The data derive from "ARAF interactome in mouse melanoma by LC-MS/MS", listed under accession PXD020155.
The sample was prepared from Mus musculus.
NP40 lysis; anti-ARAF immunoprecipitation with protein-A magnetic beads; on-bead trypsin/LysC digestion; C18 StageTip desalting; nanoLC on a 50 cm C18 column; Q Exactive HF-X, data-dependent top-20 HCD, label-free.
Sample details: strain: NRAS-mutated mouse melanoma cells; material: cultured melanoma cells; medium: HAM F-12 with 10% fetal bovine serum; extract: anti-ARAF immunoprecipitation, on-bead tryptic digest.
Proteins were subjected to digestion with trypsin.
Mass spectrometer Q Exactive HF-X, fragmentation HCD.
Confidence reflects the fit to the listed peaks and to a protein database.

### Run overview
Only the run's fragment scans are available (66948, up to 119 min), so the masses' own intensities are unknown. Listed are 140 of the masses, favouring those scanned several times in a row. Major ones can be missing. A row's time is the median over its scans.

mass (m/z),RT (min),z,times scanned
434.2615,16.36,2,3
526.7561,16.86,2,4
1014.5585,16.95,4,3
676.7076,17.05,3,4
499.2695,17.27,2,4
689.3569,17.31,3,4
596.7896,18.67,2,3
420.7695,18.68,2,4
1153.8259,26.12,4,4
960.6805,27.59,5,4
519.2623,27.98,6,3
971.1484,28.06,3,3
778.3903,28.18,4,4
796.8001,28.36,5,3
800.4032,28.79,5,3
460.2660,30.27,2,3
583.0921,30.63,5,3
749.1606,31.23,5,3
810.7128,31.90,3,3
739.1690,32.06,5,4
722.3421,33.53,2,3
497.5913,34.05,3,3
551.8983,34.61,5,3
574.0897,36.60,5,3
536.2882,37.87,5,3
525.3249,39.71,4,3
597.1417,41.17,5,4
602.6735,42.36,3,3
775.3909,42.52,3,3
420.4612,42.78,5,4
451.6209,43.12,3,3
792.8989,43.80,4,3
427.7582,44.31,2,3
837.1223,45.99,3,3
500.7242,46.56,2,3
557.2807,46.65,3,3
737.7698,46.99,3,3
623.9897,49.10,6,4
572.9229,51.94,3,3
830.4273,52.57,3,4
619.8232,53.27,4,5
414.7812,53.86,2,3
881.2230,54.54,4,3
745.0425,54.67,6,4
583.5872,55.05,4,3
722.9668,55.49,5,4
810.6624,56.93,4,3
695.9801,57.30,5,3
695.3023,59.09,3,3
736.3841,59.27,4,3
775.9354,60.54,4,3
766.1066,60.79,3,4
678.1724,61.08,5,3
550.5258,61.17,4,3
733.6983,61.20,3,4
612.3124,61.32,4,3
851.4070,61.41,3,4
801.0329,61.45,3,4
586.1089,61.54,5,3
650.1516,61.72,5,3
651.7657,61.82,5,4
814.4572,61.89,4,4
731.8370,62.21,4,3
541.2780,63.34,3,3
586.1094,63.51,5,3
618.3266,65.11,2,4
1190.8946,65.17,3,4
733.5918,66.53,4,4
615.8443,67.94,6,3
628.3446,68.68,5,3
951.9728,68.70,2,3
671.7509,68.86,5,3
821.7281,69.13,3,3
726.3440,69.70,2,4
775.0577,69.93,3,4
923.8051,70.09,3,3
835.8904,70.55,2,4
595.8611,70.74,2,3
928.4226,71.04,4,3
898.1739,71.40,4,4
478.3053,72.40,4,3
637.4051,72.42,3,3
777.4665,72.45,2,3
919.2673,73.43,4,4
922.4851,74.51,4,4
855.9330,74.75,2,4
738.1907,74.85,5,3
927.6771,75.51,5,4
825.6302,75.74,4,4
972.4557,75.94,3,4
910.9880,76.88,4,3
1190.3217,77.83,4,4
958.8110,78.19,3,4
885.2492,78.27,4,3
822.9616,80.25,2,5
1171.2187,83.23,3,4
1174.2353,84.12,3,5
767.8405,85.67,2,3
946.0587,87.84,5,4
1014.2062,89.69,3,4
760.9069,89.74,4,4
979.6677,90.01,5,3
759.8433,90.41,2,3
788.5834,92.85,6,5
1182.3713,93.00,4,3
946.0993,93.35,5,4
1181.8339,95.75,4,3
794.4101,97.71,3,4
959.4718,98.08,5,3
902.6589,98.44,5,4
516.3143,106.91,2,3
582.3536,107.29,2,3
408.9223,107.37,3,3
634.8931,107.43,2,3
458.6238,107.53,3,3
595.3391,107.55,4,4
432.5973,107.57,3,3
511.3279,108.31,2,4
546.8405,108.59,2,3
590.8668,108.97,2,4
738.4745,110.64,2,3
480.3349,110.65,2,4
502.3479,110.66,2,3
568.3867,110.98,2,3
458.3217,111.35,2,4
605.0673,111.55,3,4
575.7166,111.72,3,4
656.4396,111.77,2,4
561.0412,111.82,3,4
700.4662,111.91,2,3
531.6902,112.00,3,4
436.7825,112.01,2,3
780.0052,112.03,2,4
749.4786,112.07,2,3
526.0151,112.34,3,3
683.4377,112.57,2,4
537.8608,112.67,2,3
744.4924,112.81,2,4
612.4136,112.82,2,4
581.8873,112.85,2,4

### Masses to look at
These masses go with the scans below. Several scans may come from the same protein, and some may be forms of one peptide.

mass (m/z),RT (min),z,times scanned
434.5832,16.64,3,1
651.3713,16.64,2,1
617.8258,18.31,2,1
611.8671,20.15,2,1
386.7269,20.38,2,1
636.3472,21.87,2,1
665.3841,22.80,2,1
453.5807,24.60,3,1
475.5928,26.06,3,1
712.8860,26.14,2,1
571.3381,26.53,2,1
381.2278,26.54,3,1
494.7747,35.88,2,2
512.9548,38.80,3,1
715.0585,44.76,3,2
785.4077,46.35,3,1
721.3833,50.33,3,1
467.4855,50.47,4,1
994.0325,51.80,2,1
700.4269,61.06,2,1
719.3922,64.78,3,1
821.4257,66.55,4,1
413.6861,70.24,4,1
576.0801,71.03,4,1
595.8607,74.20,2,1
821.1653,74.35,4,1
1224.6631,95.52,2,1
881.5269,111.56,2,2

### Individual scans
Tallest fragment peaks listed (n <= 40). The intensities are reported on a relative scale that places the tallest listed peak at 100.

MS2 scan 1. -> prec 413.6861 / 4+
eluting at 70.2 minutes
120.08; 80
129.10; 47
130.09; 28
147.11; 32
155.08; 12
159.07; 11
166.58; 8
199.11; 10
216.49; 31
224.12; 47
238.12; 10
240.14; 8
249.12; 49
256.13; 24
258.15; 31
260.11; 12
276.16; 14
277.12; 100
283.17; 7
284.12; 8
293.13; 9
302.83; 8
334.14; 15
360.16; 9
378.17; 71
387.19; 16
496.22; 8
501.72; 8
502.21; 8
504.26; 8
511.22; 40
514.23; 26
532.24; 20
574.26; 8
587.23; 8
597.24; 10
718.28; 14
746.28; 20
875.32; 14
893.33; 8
Potential peptides:
1. [Gln->pyro-Glu]-QKEQQEYMEAQEK, 0.90
Peak labels: b4++ = 249.12; y1-H2O = 129.10; y1 = 147.11; y2-H2O = 258.15; y1-NH3 = 130.09; y8++ = 514.23; y3-NH3 = 387.19; y2 = 276.16; b2 = 240.14

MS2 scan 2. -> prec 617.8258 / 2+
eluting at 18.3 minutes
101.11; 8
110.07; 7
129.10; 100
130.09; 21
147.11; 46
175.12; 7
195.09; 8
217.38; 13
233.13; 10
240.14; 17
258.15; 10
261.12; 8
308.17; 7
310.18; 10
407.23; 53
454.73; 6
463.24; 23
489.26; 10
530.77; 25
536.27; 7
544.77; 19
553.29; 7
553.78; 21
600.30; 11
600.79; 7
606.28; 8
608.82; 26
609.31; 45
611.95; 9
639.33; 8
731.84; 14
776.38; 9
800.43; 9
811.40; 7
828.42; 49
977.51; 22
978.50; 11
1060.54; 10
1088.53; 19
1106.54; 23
Potential peptides:
1. KEGERVEPYK, 0.99
Peak labels: y1-H2O = 129.10; y3 = 407.23; b7 = 828.42; y1 = 147.11; p-NH3++ = 609.31; p-H2O++ = 608.82; b8++ = 463.24; y9 = 1106.54; y8 = 977.51; y9++ = 553.78; y1-NH3 = 130.09; b9++ = 544.77; b9 = 1088.53; b2-H2O = 240.14; y8++ = 489.26; y2 = 310.18; b2 = 258.15; PY-CO internal = 233.13; a9 = 1060.54; a7 = 800.43; PY internal = 261.12; a1 = 101.11; b7-NH3 = 811.40; y4 = 536.27; b8-NH3++ = 454.73

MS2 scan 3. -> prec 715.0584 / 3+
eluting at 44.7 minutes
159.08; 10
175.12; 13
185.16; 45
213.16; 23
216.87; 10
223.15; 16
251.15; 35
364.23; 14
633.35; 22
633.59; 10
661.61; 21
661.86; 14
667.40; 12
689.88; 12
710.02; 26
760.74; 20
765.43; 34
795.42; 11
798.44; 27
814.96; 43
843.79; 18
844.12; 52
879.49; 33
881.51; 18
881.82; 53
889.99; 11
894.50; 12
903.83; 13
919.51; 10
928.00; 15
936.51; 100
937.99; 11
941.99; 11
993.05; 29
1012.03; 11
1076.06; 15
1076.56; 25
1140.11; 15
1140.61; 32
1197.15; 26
Potential peptides:
1. SAINEVVTREYTINIHKR, 0.90
Peak labels: y15++ = 936.51; y13++ = 814.96; y12++ = 765.43; y14++ = 879.49; y16++ = 993.05; y15-NH3++ = 928.00; y1 = 175.12; y5 = 667.40; b2 = 159.08

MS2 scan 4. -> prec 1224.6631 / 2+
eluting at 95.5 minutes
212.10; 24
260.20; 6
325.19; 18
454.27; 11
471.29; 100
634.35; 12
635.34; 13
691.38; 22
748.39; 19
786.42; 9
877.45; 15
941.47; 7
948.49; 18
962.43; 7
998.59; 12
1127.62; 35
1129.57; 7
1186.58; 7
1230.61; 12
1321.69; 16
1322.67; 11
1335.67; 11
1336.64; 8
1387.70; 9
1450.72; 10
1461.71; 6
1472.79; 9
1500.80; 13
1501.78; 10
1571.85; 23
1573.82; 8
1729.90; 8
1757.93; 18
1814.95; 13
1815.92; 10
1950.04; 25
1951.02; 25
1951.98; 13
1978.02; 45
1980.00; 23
Potential peptides:
1. ASINMLRIVEPYIAWGYPNLK, 0.90
Peak labels: y4 = 471.29; b17 = 1978.02; b10 = 1127.62; PN internal = 212.10; b14 = 1571.85; y6 = 691.38; y8 = 948.49; PNL internal = 325.19; b15 = 1757.93; y11 = 1321.69; y7 = 877.45; b13 = 1500.80; b16 = 1814.95; y5 = 634.35; b9 = 998.59; y4-NH3 = 454.27; y12 = 1450.72; b7 = 786.42; y2 = 260.20

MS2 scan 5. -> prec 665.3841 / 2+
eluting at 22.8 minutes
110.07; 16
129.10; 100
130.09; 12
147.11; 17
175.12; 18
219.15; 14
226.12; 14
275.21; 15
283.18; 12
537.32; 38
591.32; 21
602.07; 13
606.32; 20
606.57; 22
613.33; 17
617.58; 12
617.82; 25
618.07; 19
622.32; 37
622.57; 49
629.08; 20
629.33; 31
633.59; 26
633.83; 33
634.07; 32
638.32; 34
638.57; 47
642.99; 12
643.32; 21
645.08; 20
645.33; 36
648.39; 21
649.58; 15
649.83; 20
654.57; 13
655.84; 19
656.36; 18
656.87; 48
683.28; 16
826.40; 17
Potential peptides:
1. KGRSAINEVVTR, 0.60
Peak labels: p-NH3++ = 656.87; y1 = 175.12

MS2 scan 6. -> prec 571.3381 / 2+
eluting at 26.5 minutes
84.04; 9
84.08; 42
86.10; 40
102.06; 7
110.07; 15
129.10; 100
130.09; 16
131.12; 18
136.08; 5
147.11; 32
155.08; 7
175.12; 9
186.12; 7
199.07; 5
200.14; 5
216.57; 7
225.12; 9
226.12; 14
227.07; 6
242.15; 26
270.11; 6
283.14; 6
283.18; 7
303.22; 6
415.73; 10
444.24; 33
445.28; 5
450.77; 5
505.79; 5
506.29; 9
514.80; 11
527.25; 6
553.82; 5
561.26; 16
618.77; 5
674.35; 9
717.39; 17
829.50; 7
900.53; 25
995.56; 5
Potential peptides:
1. LQASVRGPSVK, 0.90
Peak labels: y1-H2O = 129.10; K-NH3 immonium = 84.08; L/I immonium = 86.10; y1 = 147.11; b2 = 242.15; y9 = 900.53; y1-NH3 = 130.09; y10++ = 514.80; b2-NH3 = 225.12; Q-NH3 immonium = 84.04; y10-NH3++ = 506.29; y8 = 829.50; y10-H2O++ = 505.79; b10 = 995.56; y9++ = 450.77

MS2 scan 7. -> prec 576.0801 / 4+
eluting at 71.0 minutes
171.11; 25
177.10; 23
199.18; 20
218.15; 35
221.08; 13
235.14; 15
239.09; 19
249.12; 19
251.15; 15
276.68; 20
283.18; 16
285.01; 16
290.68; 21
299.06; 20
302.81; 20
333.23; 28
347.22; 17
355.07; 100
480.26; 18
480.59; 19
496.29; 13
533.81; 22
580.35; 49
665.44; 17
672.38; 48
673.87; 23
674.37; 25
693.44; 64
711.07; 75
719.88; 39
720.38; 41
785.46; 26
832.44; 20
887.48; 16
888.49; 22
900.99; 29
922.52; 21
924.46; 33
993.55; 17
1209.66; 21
Potential peptides:
1. AVPGLRGVIPNSFAHIFGHIAK, 0.90
Peak labels: y20+++ = 711.07; PGLRGV internal = 580.35; y6 = 672.38; y13++ isotope = 720.38; y13++ = 719.88; y2 = 218.15; y7 = 785.46; b2 = 171.11; y11-H2O = 1209.66; y8 = 922.52; y13+++ isotope = 480.59; y13+++ = 480.26; y9 = 993.55

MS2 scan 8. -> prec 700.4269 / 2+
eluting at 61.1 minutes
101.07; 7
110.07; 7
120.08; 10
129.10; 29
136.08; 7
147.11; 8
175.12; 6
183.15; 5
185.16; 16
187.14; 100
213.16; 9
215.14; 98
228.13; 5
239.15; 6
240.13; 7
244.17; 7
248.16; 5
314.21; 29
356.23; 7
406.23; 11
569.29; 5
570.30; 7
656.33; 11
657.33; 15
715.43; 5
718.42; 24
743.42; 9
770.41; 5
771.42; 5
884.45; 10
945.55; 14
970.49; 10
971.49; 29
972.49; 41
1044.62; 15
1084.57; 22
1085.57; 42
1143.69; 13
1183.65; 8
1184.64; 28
Potential peptides:
1. KQVVNIPSFIVR, 0.90
Peak labels: y6 = 718.42; y9 = 1044.62; y8 = 945.55; y10 = 1143.69; F immonium = 120.08; b2-NH3 = 240.13; Q immonium = 101.07; b3 = 356.23; y1 = 175.12; b2-H2O = 239.15

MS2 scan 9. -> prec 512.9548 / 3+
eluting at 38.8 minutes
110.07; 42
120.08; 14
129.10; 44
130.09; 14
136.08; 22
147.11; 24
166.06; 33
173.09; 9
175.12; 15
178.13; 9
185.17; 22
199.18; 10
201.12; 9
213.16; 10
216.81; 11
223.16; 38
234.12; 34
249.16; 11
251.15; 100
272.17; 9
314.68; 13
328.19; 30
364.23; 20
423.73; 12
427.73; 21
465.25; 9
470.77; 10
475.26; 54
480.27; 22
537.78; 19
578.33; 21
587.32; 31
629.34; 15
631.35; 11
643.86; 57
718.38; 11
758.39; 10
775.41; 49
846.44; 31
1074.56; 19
Potential peptides:
1. LHLVDLAGSERQAK, 0.99
Peak labels: b2 = 251.15; y12++ = 643.86; y13+++ = 475.26; y7 = 775.41; y1-H2O = 129.10; H immonium = 110.07; a2 = 223.16; y8 = 846.44; y11++ = 587.32; LVD internal = 328.19; y1 = 147.11; y9++ = 480.27; LV-CO internal = 185.17; b5 = 578.33; b3 = 364.23; y10++ = 537.78; y10 = 1074.56; y1-NH3 = 130.09; y8++ = 423.73; y5 = 631.35; y6 = 718.38; LV internal = 213.16; y2-NH3 = 201.12; HLVD internal = 465.25

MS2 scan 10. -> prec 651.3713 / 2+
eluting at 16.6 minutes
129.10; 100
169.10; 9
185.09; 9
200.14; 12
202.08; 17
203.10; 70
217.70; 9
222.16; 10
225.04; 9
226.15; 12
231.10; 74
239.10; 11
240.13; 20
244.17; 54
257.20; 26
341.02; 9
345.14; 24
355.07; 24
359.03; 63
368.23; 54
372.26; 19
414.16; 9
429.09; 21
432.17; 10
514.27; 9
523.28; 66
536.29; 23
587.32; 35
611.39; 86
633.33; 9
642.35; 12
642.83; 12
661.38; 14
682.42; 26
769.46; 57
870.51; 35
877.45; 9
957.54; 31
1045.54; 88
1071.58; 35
Potential peptides:
1. KKPATDGMAVRK, 0.90
Peak labels: y1-H2O = 129.10; y10 = 1045.54; y10++ = 523.28; y11++ = 587.32; b2 = 257.20; y6 = 661.38; y8 = 877.45; y10-H2O++ = 514.27
Another precursor seems to contribute: TENSTSAPAAKPK, charge 2, m/z 651.34; its peaks: b2 = 231.10; y2 = 244.17; b3 = 345.14; y3 = 372.26; b4 = 432.17; y6 = 611.39; y7 = 682.42; y8 = 769.46; y9 = 870.51; y10 = 957.54; y11 = 1071.58

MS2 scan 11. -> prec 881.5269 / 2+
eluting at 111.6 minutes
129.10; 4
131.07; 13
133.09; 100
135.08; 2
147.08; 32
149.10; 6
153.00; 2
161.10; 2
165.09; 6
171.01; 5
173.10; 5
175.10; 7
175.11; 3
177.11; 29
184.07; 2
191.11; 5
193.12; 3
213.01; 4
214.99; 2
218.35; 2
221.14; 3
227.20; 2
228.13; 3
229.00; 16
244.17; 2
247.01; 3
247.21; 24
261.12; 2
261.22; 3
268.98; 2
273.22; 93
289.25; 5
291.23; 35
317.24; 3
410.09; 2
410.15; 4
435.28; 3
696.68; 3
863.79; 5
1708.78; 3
Potential peptides: unidentified

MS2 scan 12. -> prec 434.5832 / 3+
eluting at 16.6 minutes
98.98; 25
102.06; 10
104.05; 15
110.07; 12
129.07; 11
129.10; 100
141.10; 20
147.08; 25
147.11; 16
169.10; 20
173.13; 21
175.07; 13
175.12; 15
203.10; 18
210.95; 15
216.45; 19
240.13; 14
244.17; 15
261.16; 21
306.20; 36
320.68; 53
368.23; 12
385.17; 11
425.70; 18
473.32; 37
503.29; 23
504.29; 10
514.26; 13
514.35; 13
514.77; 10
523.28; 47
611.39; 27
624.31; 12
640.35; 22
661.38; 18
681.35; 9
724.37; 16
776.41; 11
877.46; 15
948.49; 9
Same neutral mass as scan 10, at another charge and at about the same time. Shared peaks include scan 10's y6, y8 and y10++.
Potential peptides:
1. KKPATDGMAVRK, 0.99
Peak labels: b2++ = 129.10; y10++ = 523.28; y4 = 473.32; y6 = 661.38; y1 = 147.11; M immonium = 104.05; y8 = 877.46; PATD internal = 385.17; y7 = 776.41; b7-NH3 = 681.35; y9 = 948.49

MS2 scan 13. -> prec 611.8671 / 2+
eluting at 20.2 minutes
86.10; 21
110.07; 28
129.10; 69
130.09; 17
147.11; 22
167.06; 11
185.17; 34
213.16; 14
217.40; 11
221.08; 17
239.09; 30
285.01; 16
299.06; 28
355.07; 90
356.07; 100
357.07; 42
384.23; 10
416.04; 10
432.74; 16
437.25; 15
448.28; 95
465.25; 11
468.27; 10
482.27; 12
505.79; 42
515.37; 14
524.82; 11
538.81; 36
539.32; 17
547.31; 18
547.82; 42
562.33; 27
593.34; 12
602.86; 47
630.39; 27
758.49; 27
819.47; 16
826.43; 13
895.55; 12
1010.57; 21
Potential peptides:
1. VLDHKDRVLK, 0.99
Peak labels: y7++ = 448.28; y1-H2O = 129.10; p-H2O++ = 602.86; y8++ = 505.79; b9++ = 538.81; a2 = 185.17; H immonium = 110.07; y9++ = 562.33; y5 = 630.39; y6 = 758.49; y1 = 147.11; L/I immonium = 86.10; y8 = 1010.57; y1-NH3 = 130.09; b7++ = 432.74; a4 = 437.25; y4 = 515.37; b2 = 213.16; y7 = 895.55; b5 = 593.34; b8++ = 482.27; b4 = 465.25

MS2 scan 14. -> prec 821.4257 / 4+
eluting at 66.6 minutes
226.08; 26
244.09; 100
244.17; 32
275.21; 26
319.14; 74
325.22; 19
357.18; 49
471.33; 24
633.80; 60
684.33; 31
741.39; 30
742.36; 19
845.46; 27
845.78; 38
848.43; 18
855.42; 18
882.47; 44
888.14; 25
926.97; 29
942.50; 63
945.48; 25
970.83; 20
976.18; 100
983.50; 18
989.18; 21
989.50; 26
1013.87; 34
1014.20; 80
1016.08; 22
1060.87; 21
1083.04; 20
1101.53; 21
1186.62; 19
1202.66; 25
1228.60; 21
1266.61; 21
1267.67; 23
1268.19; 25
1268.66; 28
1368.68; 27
Potential peptides:
1. NELTYQMEQDHNLQSVLQERELLPVKK, 0.90
Peak labels: b2 = 244.09; y24+++ = 976.18; y25+++ isotope = 1014.20; y23+++ = 942.50; b3 = 357.18; y25+++ = 1013.87; y21+++ = 845.46; b2-H2O = 226.08; y2 = 275.21; y22+++ = 888.14; y4 = 471.33; y21++ = 1267.67; y17++ = 1016.08; PVK internal = 325.22

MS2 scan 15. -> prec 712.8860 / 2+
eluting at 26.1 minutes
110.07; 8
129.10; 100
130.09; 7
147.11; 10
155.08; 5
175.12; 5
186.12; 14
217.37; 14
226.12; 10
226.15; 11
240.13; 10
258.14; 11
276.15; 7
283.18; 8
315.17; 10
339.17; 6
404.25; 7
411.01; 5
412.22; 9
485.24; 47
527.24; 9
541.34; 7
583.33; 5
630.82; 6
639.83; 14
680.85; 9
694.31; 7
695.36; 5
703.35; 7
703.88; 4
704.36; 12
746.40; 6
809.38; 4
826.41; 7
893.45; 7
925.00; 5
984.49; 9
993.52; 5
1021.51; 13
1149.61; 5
Potential peptides:
1. ARLNQYFQKEK, 0.99
Peak labels: y1-H2O = 129.10; b10++ = 639.83; b8 = 1021.51; p-NH3++ = 704.36; y2-H2O = 258.14; y1 = 147.11; y1-NH3 = 130.09; b7 = 893.45; y3 = 404.25; y2 = 276.15; b10-H2O++ = 630.82; b6 = 746.40; b9 = 1149.61; b5 = 583.33; a8 = 993.52; p-H2O++ = 703.88

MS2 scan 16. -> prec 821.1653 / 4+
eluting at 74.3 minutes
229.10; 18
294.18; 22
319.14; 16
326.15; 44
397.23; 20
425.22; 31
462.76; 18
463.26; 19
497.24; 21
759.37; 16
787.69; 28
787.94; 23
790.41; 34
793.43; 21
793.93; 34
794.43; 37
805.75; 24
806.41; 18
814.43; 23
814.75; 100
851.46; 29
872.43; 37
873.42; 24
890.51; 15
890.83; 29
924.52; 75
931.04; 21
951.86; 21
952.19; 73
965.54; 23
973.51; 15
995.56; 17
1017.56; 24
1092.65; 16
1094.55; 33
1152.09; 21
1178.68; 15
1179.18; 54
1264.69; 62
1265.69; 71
Potential peptides: no confident match

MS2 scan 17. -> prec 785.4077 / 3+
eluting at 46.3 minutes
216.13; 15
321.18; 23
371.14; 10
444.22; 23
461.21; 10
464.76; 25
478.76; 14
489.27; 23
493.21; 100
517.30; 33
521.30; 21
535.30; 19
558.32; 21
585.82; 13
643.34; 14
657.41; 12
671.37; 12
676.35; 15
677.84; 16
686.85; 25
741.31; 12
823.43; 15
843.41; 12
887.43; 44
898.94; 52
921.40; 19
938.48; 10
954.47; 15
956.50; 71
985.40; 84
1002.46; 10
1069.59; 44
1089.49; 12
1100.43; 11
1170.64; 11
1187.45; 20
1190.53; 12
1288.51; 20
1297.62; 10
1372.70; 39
Potential peptides:
1. LTSKQPVGFVSFDSRSEAEAAK, 0.60
Peak labels: y17++ = 898.94; y5 = 489.27; b5 = 558.32; y18-NH3++ = 954.47; y12 = 1297.62

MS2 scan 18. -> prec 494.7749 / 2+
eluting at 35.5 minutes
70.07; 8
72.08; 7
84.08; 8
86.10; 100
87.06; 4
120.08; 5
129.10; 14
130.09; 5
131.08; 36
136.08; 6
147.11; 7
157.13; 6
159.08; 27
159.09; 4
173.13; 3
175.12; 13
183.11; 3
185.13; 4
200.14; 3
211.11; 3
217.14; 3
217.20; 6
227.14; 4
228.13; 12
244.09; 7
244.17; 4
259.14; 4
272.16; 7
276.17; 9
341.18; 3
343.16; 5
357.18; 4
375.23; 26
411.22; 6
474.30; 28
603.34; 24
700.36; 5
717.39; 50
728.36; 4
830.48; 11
Potential peptides:
1. SAINEVVTR, 0.99
Peak labels: L/I immonium = 86.10; y6 = 717.39; a2 = 131.08; y4 = 474.30; b2 = 159.08; y3 = 375.23; y5 = 603.34; y1 = 175.12; IN internal = 228.13; y7 = 830.48; y2 = 276.17; V immonium = 72.08; b3 = 272.16; NE internal = 244.09; AI-CO internal = 157.13; NEV internal = 343.16; y6-NH3 = 700.36; N immonium = 87.06; y2-NH3 = 259.14; a3 = 244.17; INE internal = 357.18; AI internal = 185.13; IN-CO internal = 200.14

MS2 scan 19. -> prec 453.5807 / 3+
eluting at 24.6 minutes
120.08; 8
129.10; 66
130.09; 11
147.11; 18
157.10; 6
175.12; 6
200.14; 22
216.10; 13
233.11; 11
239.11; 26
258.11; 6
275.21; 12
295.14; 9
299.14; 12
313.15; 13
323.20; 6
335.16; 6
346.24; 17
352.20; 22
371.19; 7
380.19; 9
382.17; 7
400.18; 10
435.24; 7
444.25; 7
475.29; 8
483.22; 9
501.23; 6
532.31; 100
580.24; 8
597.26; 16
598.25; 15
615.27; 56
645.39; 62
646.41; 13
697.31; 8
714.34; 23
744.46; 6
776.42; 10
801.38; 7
Potential peptides:
1. QKLDNDLKQEK, 0.90
Peak labels: y4 = 532.31; y1-H2O = 129.10; y5 = 645.39; b6 = 714.34; y1 = 147.11; y1-NH3 = 130.09; b2-H2O++ = 120.08; b6-NH3 = 697.31; y5++ = 323.20

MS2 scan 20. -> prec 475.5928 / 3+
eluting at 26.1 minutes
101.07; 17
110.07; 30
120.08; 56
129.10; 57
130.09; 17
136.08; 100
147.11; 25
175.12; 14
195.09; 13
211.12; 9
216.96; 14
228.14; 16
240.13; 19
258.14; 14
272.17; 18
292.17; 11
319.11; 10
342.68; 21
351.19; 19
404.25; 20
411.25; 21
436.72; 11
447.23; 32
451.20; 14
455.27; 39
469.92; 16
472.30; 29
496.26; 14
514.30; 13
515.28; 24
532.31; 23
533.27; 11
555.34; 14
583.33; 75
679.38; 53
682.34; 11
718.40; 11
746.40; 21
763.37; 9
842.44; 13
Same neutral mass as scan 15, at another charge and at about the same time. The peaks in common include scan 15's b5, b6, y1 and y3.
Potential peptides:
1. ARLNQYFQKEK, 0.99
Peak labels: Y immonium = 136.08; b5 = 583.33; y1-H2O = 129.10; F immonium = 120.08; y5 = 679.38; b4 = 455.27; b7++ = 447.23; y1 = 147.11; y4-NH3 = 515.28; y4 = 532.31; b6 = 746.40; y3 = 404.25; Q immonium = 101.07; y1-NH3 = 130.09; p-NH3+++ = 469.92; b2 = 228.14; y2-H2O = 258.14; a5 = 555.34; y6 = 842.44; y4-H2O = 514.30; b5++ = 292.17; FQKE internal = 533.27; a6 = 718.40; b2-NH3 = 211.12

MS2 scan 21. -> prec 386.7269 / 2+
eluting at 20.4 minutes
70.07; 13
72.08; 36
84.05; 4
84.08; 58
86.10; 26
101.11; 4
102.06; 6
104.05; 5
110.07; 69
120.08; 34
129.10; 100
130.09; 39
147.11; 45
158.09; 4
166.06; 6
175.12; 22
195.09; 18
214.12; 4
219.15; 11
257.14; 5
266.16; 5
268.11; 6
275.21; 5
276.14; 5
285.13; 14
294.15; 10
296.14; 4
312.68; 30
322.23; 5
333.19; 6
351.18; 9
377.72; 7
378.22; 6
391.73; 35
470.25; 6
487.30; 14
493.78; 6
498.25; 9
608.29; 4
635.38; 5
Potential peptides:
1. HGVGFKK, 0.99
Peak labels: y1-H2O = 129.10; H immonium = 110.07; K-NH3 immonium = 84.08; y1 = 147.11; y1-NH3 = 130.09; V immonium = 72.08; F immonium = 120.08; b2 = 195.09; b3 = 294.15; b4 = 351.18; b5 = 498.25; p-H2O++ = 377.72; p-NH3++ = 378.22; GFK internal = 333.19; a5 = 470.25; y2 = 275.21; a3 = 266.16; y6 = 635.38; b3-H2O = 276.14; K immonium = 101.11; GVG internal = 214.12

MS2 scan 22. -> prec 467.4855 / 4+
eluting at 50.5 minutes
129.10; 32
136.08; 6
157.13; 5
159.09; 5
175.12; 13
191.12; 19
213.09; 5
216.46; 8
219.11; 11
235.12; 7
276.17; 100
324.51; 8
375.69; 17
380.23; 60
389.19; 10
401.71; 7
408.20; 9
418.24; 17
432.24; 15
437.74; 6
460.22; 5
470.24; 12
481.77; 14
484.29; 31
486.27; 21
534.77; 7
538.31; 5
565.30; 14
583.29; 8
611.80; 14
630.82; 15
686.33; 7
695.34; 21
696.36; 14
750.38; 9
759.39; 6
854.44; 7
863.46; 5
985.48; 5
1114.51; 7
Potential peptides:
1. FAMKEMGTPDVRIDTR, 0.99
Peak labels: y2 = 276.17; y6++ = 380.23; DVRI internal = 484.29; y8++ = 486.27; y12++ = 695.34; a2 = 191.12; y11++ = 630.82; PDVRID internal = 696.36; y10++ = 565.30; y1 = 175.12; b2 = 219.11; y13-H2O++ = 750.38; y8+++ = 324.51; y12-H2O++ = 686.33; y13++ = 759.39; y7++ = 437.74; AMKE internal = 460.22; PD internal = 213.09

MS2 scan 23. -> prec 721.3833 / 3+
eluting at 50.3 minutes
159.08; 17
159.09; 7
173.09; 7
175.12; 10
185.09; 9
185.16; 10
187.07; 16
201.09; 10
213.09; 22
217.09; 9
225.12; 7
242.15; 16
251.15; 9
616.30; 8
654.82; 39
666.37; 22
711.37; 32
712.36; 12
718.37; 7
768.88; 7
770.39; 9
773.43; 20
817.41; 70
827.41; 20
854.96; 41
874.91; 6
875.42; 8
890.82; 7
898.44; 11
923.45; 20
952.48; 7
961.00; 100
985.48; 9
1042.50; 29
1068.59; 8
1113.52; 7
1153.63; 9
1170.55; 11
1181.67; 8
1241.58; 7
Potential peptides:
1. IQPDYPPERSSLIPISGHR, 0.90
Peak labels: y17++ = 961.00; y15++ = 854.96; y6 = 666.37; y14++ = 773.43; b2 = 242.15; y1 = 175.12; b2-NH3 = 225.12; y17-NH3++ = 952.48

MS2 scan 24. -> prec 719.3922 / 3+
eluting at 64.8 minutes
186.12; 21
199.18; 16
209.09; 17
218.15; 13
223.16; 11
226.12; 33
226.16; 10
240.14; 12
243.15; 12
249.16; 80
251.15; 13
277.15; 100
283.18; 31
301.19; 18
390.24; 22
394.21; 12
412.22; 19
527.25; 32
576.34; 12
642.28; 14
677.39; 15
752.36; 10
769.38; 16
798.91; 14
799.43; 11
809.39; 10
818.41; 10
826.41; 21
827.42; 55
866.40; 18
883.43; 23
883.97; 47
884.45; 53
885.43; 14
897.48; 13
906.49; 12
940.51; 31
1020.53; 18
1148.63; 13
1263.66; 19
Potential peptides:
1. IYIIGSFVDKNTQTGTSLAK, 0.99
Peak labels: b2 = 277.15; a2 = 249.16; y16++ = 827.42; y17++ = 883.97; y18++ = 940.51; b3 = 390.24; y12 = 1263.66; y10 = 1020.53; y7 = 677.39; y15++ = 798.91; y11 = 1148.63; y2 = 218.15; y9 = 906.49; KN internal = 243.15; y6 = 576.34; y16-H2O++ = 818.41

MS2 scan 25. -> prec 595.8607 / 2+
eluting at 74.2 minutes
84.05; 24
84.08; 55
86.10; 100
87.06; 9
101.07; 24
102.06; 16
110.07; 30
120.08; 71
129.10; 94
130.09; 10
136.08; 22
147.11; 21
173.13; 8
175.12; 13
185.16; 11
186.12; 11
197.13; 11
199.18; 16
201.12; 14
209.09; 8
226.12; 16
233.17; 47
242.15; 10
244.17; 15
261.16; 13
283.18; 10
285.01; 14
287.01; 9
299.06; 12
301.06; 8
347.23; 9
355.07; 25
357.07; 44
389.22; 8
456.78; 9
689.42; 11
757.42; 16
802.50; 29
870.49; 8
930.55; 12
Potential peptides:
1. LFQLQTLSLK, 0.99
Peak labels: L/I immonium = 86.10; y1-H2O = 129.10; F immonium = 120.08; K-NH3 immonium = 84.08; a2 = 233.17; y7 = 802.50; Q-NH3 immonium = 84.05; Q immonium = 101.07; y1 = 147.11; b2 = 261.16; y8 = 930.55; y6 = 689.42; y1-NH3 = 130.09; y3 = 347.23; y8-H2O++ = 456.78; b3 = 389.22

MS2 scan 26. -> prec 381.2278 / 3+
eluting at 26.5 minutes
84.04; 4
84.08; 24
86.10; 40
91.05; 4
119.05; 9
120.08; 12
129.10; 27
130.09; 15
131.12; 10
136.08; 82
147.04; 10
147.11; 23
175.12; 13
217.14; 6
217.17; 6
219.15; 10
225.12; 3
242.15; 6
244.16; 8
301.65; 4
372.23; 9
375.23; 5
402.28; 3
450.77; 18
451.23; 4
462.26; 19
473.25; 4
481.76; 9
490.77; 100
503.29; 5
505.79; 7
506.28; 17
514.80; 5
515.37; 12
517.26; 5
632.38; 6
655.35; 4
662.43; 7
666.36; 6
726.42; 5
The same neutral mass as scan 6, in a different charge state and at about the same time. The peaks in common include that scan's b2, y1, y9++ and y10++.
Potential peptides:
1. LQASVRGPSVK, 0.90
Peak labels: L/I immonium = 86.10; y1-H2O = 129.10; K-NH3 immonium = 84.08; y1 = 147.11; y9++ = 450.77; y10-NH3++ = 506.28; y1-NH3 = 130.09; y10-H2O++ = 505.79; b2 = 242.15; y10++ = 514.80; Q-NH3 immonium = 84.04; b2-NH3 = 225.12

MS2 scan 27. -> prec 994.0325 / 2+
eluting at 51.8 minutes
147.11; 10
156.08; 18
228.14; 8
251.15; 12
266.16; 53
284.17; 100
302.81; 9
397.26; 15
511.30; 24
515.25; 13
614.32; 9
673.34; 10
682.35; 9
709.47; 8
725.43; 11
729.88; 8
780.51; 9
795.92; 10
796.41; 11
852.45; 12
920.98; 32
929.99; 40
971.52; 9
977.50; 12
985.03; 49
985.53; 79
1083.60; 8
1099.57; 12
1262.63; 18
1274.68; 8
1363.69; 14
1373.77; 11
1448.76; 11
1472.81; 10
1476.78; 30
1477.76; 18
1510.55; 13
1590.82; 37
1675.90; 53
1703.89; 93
Against scan 18, this peptide measures about 998.52 Da heavier. Moved by the same mass: that scan's y2 to 1274.68 (y10 here), y3 to 1373.77 (y11 here), y4 to 1472.81 (y12 here).
Potential peptides:
1. SAINEVVTREYTINIHK, 0.99
Peak labels: y2 = 284.17; b15 = 1703.89; p-NH3++ = 985.53; a15 = 1675.90; y2-H2O = 266.16; p-H2O++ = 985.03; b14 = 1590.82; b16++ = 920.98; b13 = 1476.78; y4 = 511.30; b11 = 1262.63; y3 = 397.26; b12 = 1363.69; b5 = 515.25; b15++ = 852.45; b10 = 1099.57; IH internal = 251.15; b8-H2O = 796.41; y6 = 725.43; y11 = 1373.77; y1 = 147.11; b12-H2O++ = 673.34; b14++ = 795.92; y12 = 1472.81; b6 = 614.32; b12++ = 682.35; IN internal = 228.14; b13-H2O++ = 729.88; y10 = 1274.68

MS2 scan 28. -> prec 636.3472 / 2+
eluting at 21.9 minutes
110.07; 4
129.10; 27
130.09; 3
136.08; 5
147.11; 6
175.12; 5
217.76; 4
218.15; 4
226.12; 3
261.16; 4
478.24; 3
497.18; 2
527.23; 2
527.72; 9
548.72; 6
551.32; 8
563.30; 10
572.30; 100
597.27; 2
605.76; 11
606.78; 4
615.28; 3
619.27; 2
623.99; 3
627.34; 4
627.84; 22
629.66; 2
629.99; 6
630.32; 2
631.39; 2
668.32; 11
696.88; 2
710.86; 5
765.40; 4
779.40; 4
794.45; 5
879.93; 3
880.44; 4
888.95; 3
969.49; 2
Potential peptides:
1. YGTRYGASLRK, 0.90
Peak labels: y1-H2O = 129.10; p-NH3++ = 627.84; b10++ = 563.30; y1 = 147.11; y7 = 794.45; Y immonium = 136.08; p-H2O++ = 627.34; b4 = 478.24; y1-NH3 = 130.09; y6 = 631.39; b9 = 969.49

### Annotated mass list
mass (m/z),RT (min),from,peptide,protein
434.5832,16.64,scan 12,KKPATDGMAVRK,Sap130
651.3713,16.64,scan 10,KKPATDGMAVRK,Sap130
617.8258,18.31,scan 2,KEGERVEPYK,Dhx9
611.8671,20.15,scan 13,VLDHKDRVLK,Sap130
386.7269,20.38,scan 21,HGVGFKK,Rpl31
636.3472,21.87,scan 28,YGTRYGASLRK,Rpl37a
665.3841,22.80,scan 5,KGRSAINEVVTR (uncertain),"Rpl31, if the peptide is right"
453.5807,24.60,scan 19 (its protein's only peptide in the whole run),QKLDNDLKQEK,Evc2 (rests on one peptide)
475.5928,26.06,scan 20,ARLNQYFQKEK,Dhx9
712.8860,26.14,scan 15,ARLNQYFQKEK,Dhx9
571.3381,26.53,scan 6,LQASVRGPSVK,Bcap31
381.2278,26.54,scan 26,LQASVRGPSVK,Bcap31
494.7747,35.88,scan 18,SAINEVVTR,Rpl31
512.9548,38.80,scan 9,LHLVDLAGSERQAK,Kif3a
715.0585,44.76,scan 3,SAINEVVTREYTINIHKR,Rpl31
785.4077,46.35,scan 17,LTSKQPVGFVSFDSRSEAEAAK (uncertain),"Rbpms, if the peptide is right"
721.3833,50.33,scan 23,IQPDYPPERSSLIPISGHR,Sap130
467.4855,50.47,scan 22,FAMKEMGTPDVRIDTR,Rpl31
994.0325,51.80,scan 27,SAINEVVTREYTINIHK,Rpl31
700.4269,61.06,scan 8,KQVVNIPSFIVR,Rps9
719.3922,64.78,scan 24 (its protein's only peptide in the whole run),IYIIGSFVDKNTQTGTSLAK,Trmt10c (rests on one peptide)
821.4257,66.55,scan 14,NELTYQMEQDHNLQSVLQERELLPVKK,Dhx9
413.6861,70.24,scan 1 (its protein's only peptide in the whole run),[Gln->pyro-Glu]-QKEQQEYMEAQEK,Gbp6 (rests on one peptide)
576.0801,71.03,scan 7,AVPGLRGVIPNSFAHIFGHIAK,Kif3a
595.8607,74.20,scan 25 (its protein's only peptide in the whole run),LFQLQTLSLK,Cnot6 (rests on one peptide)
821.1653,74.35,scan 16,unlabelled,-
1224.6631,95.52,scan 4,ASINMLRIVEPYIAWGYPNLK,Rpl7
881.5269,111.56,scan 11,unlabelled,-

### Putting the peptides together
- Scans 2, 14, 15 and 20: 3 peptides of ATP-dependent RNA helicase A (Dhx9, O70133). These scans cover residues 185-195, 268-277 and 368-394 of its 1380 residues.
- Scans 3, 18, 21, 22 and 27: 5 peptides of Large ribosomal subunit protein eL31 (Rpl31, P62900). These scans cover residues 15-32, 34-40 and 52-67 of its 125 residues. Scan 5 may belong here too.
- Scans 7 and 9: 2 peptides of Kinesin-like protein KIF3A (Kif3a, P28741). These scans cover residues 115-136 and 246-259 of its 701 residues.
- Scans 10, 12, 13 and 23: 3 peptides of Histone deacetylase complex subunit SAP130 (Sap130, Q8BIH0). These scans cover residues 419-437, 647-658 and 1028-1037 of its 1057 residues.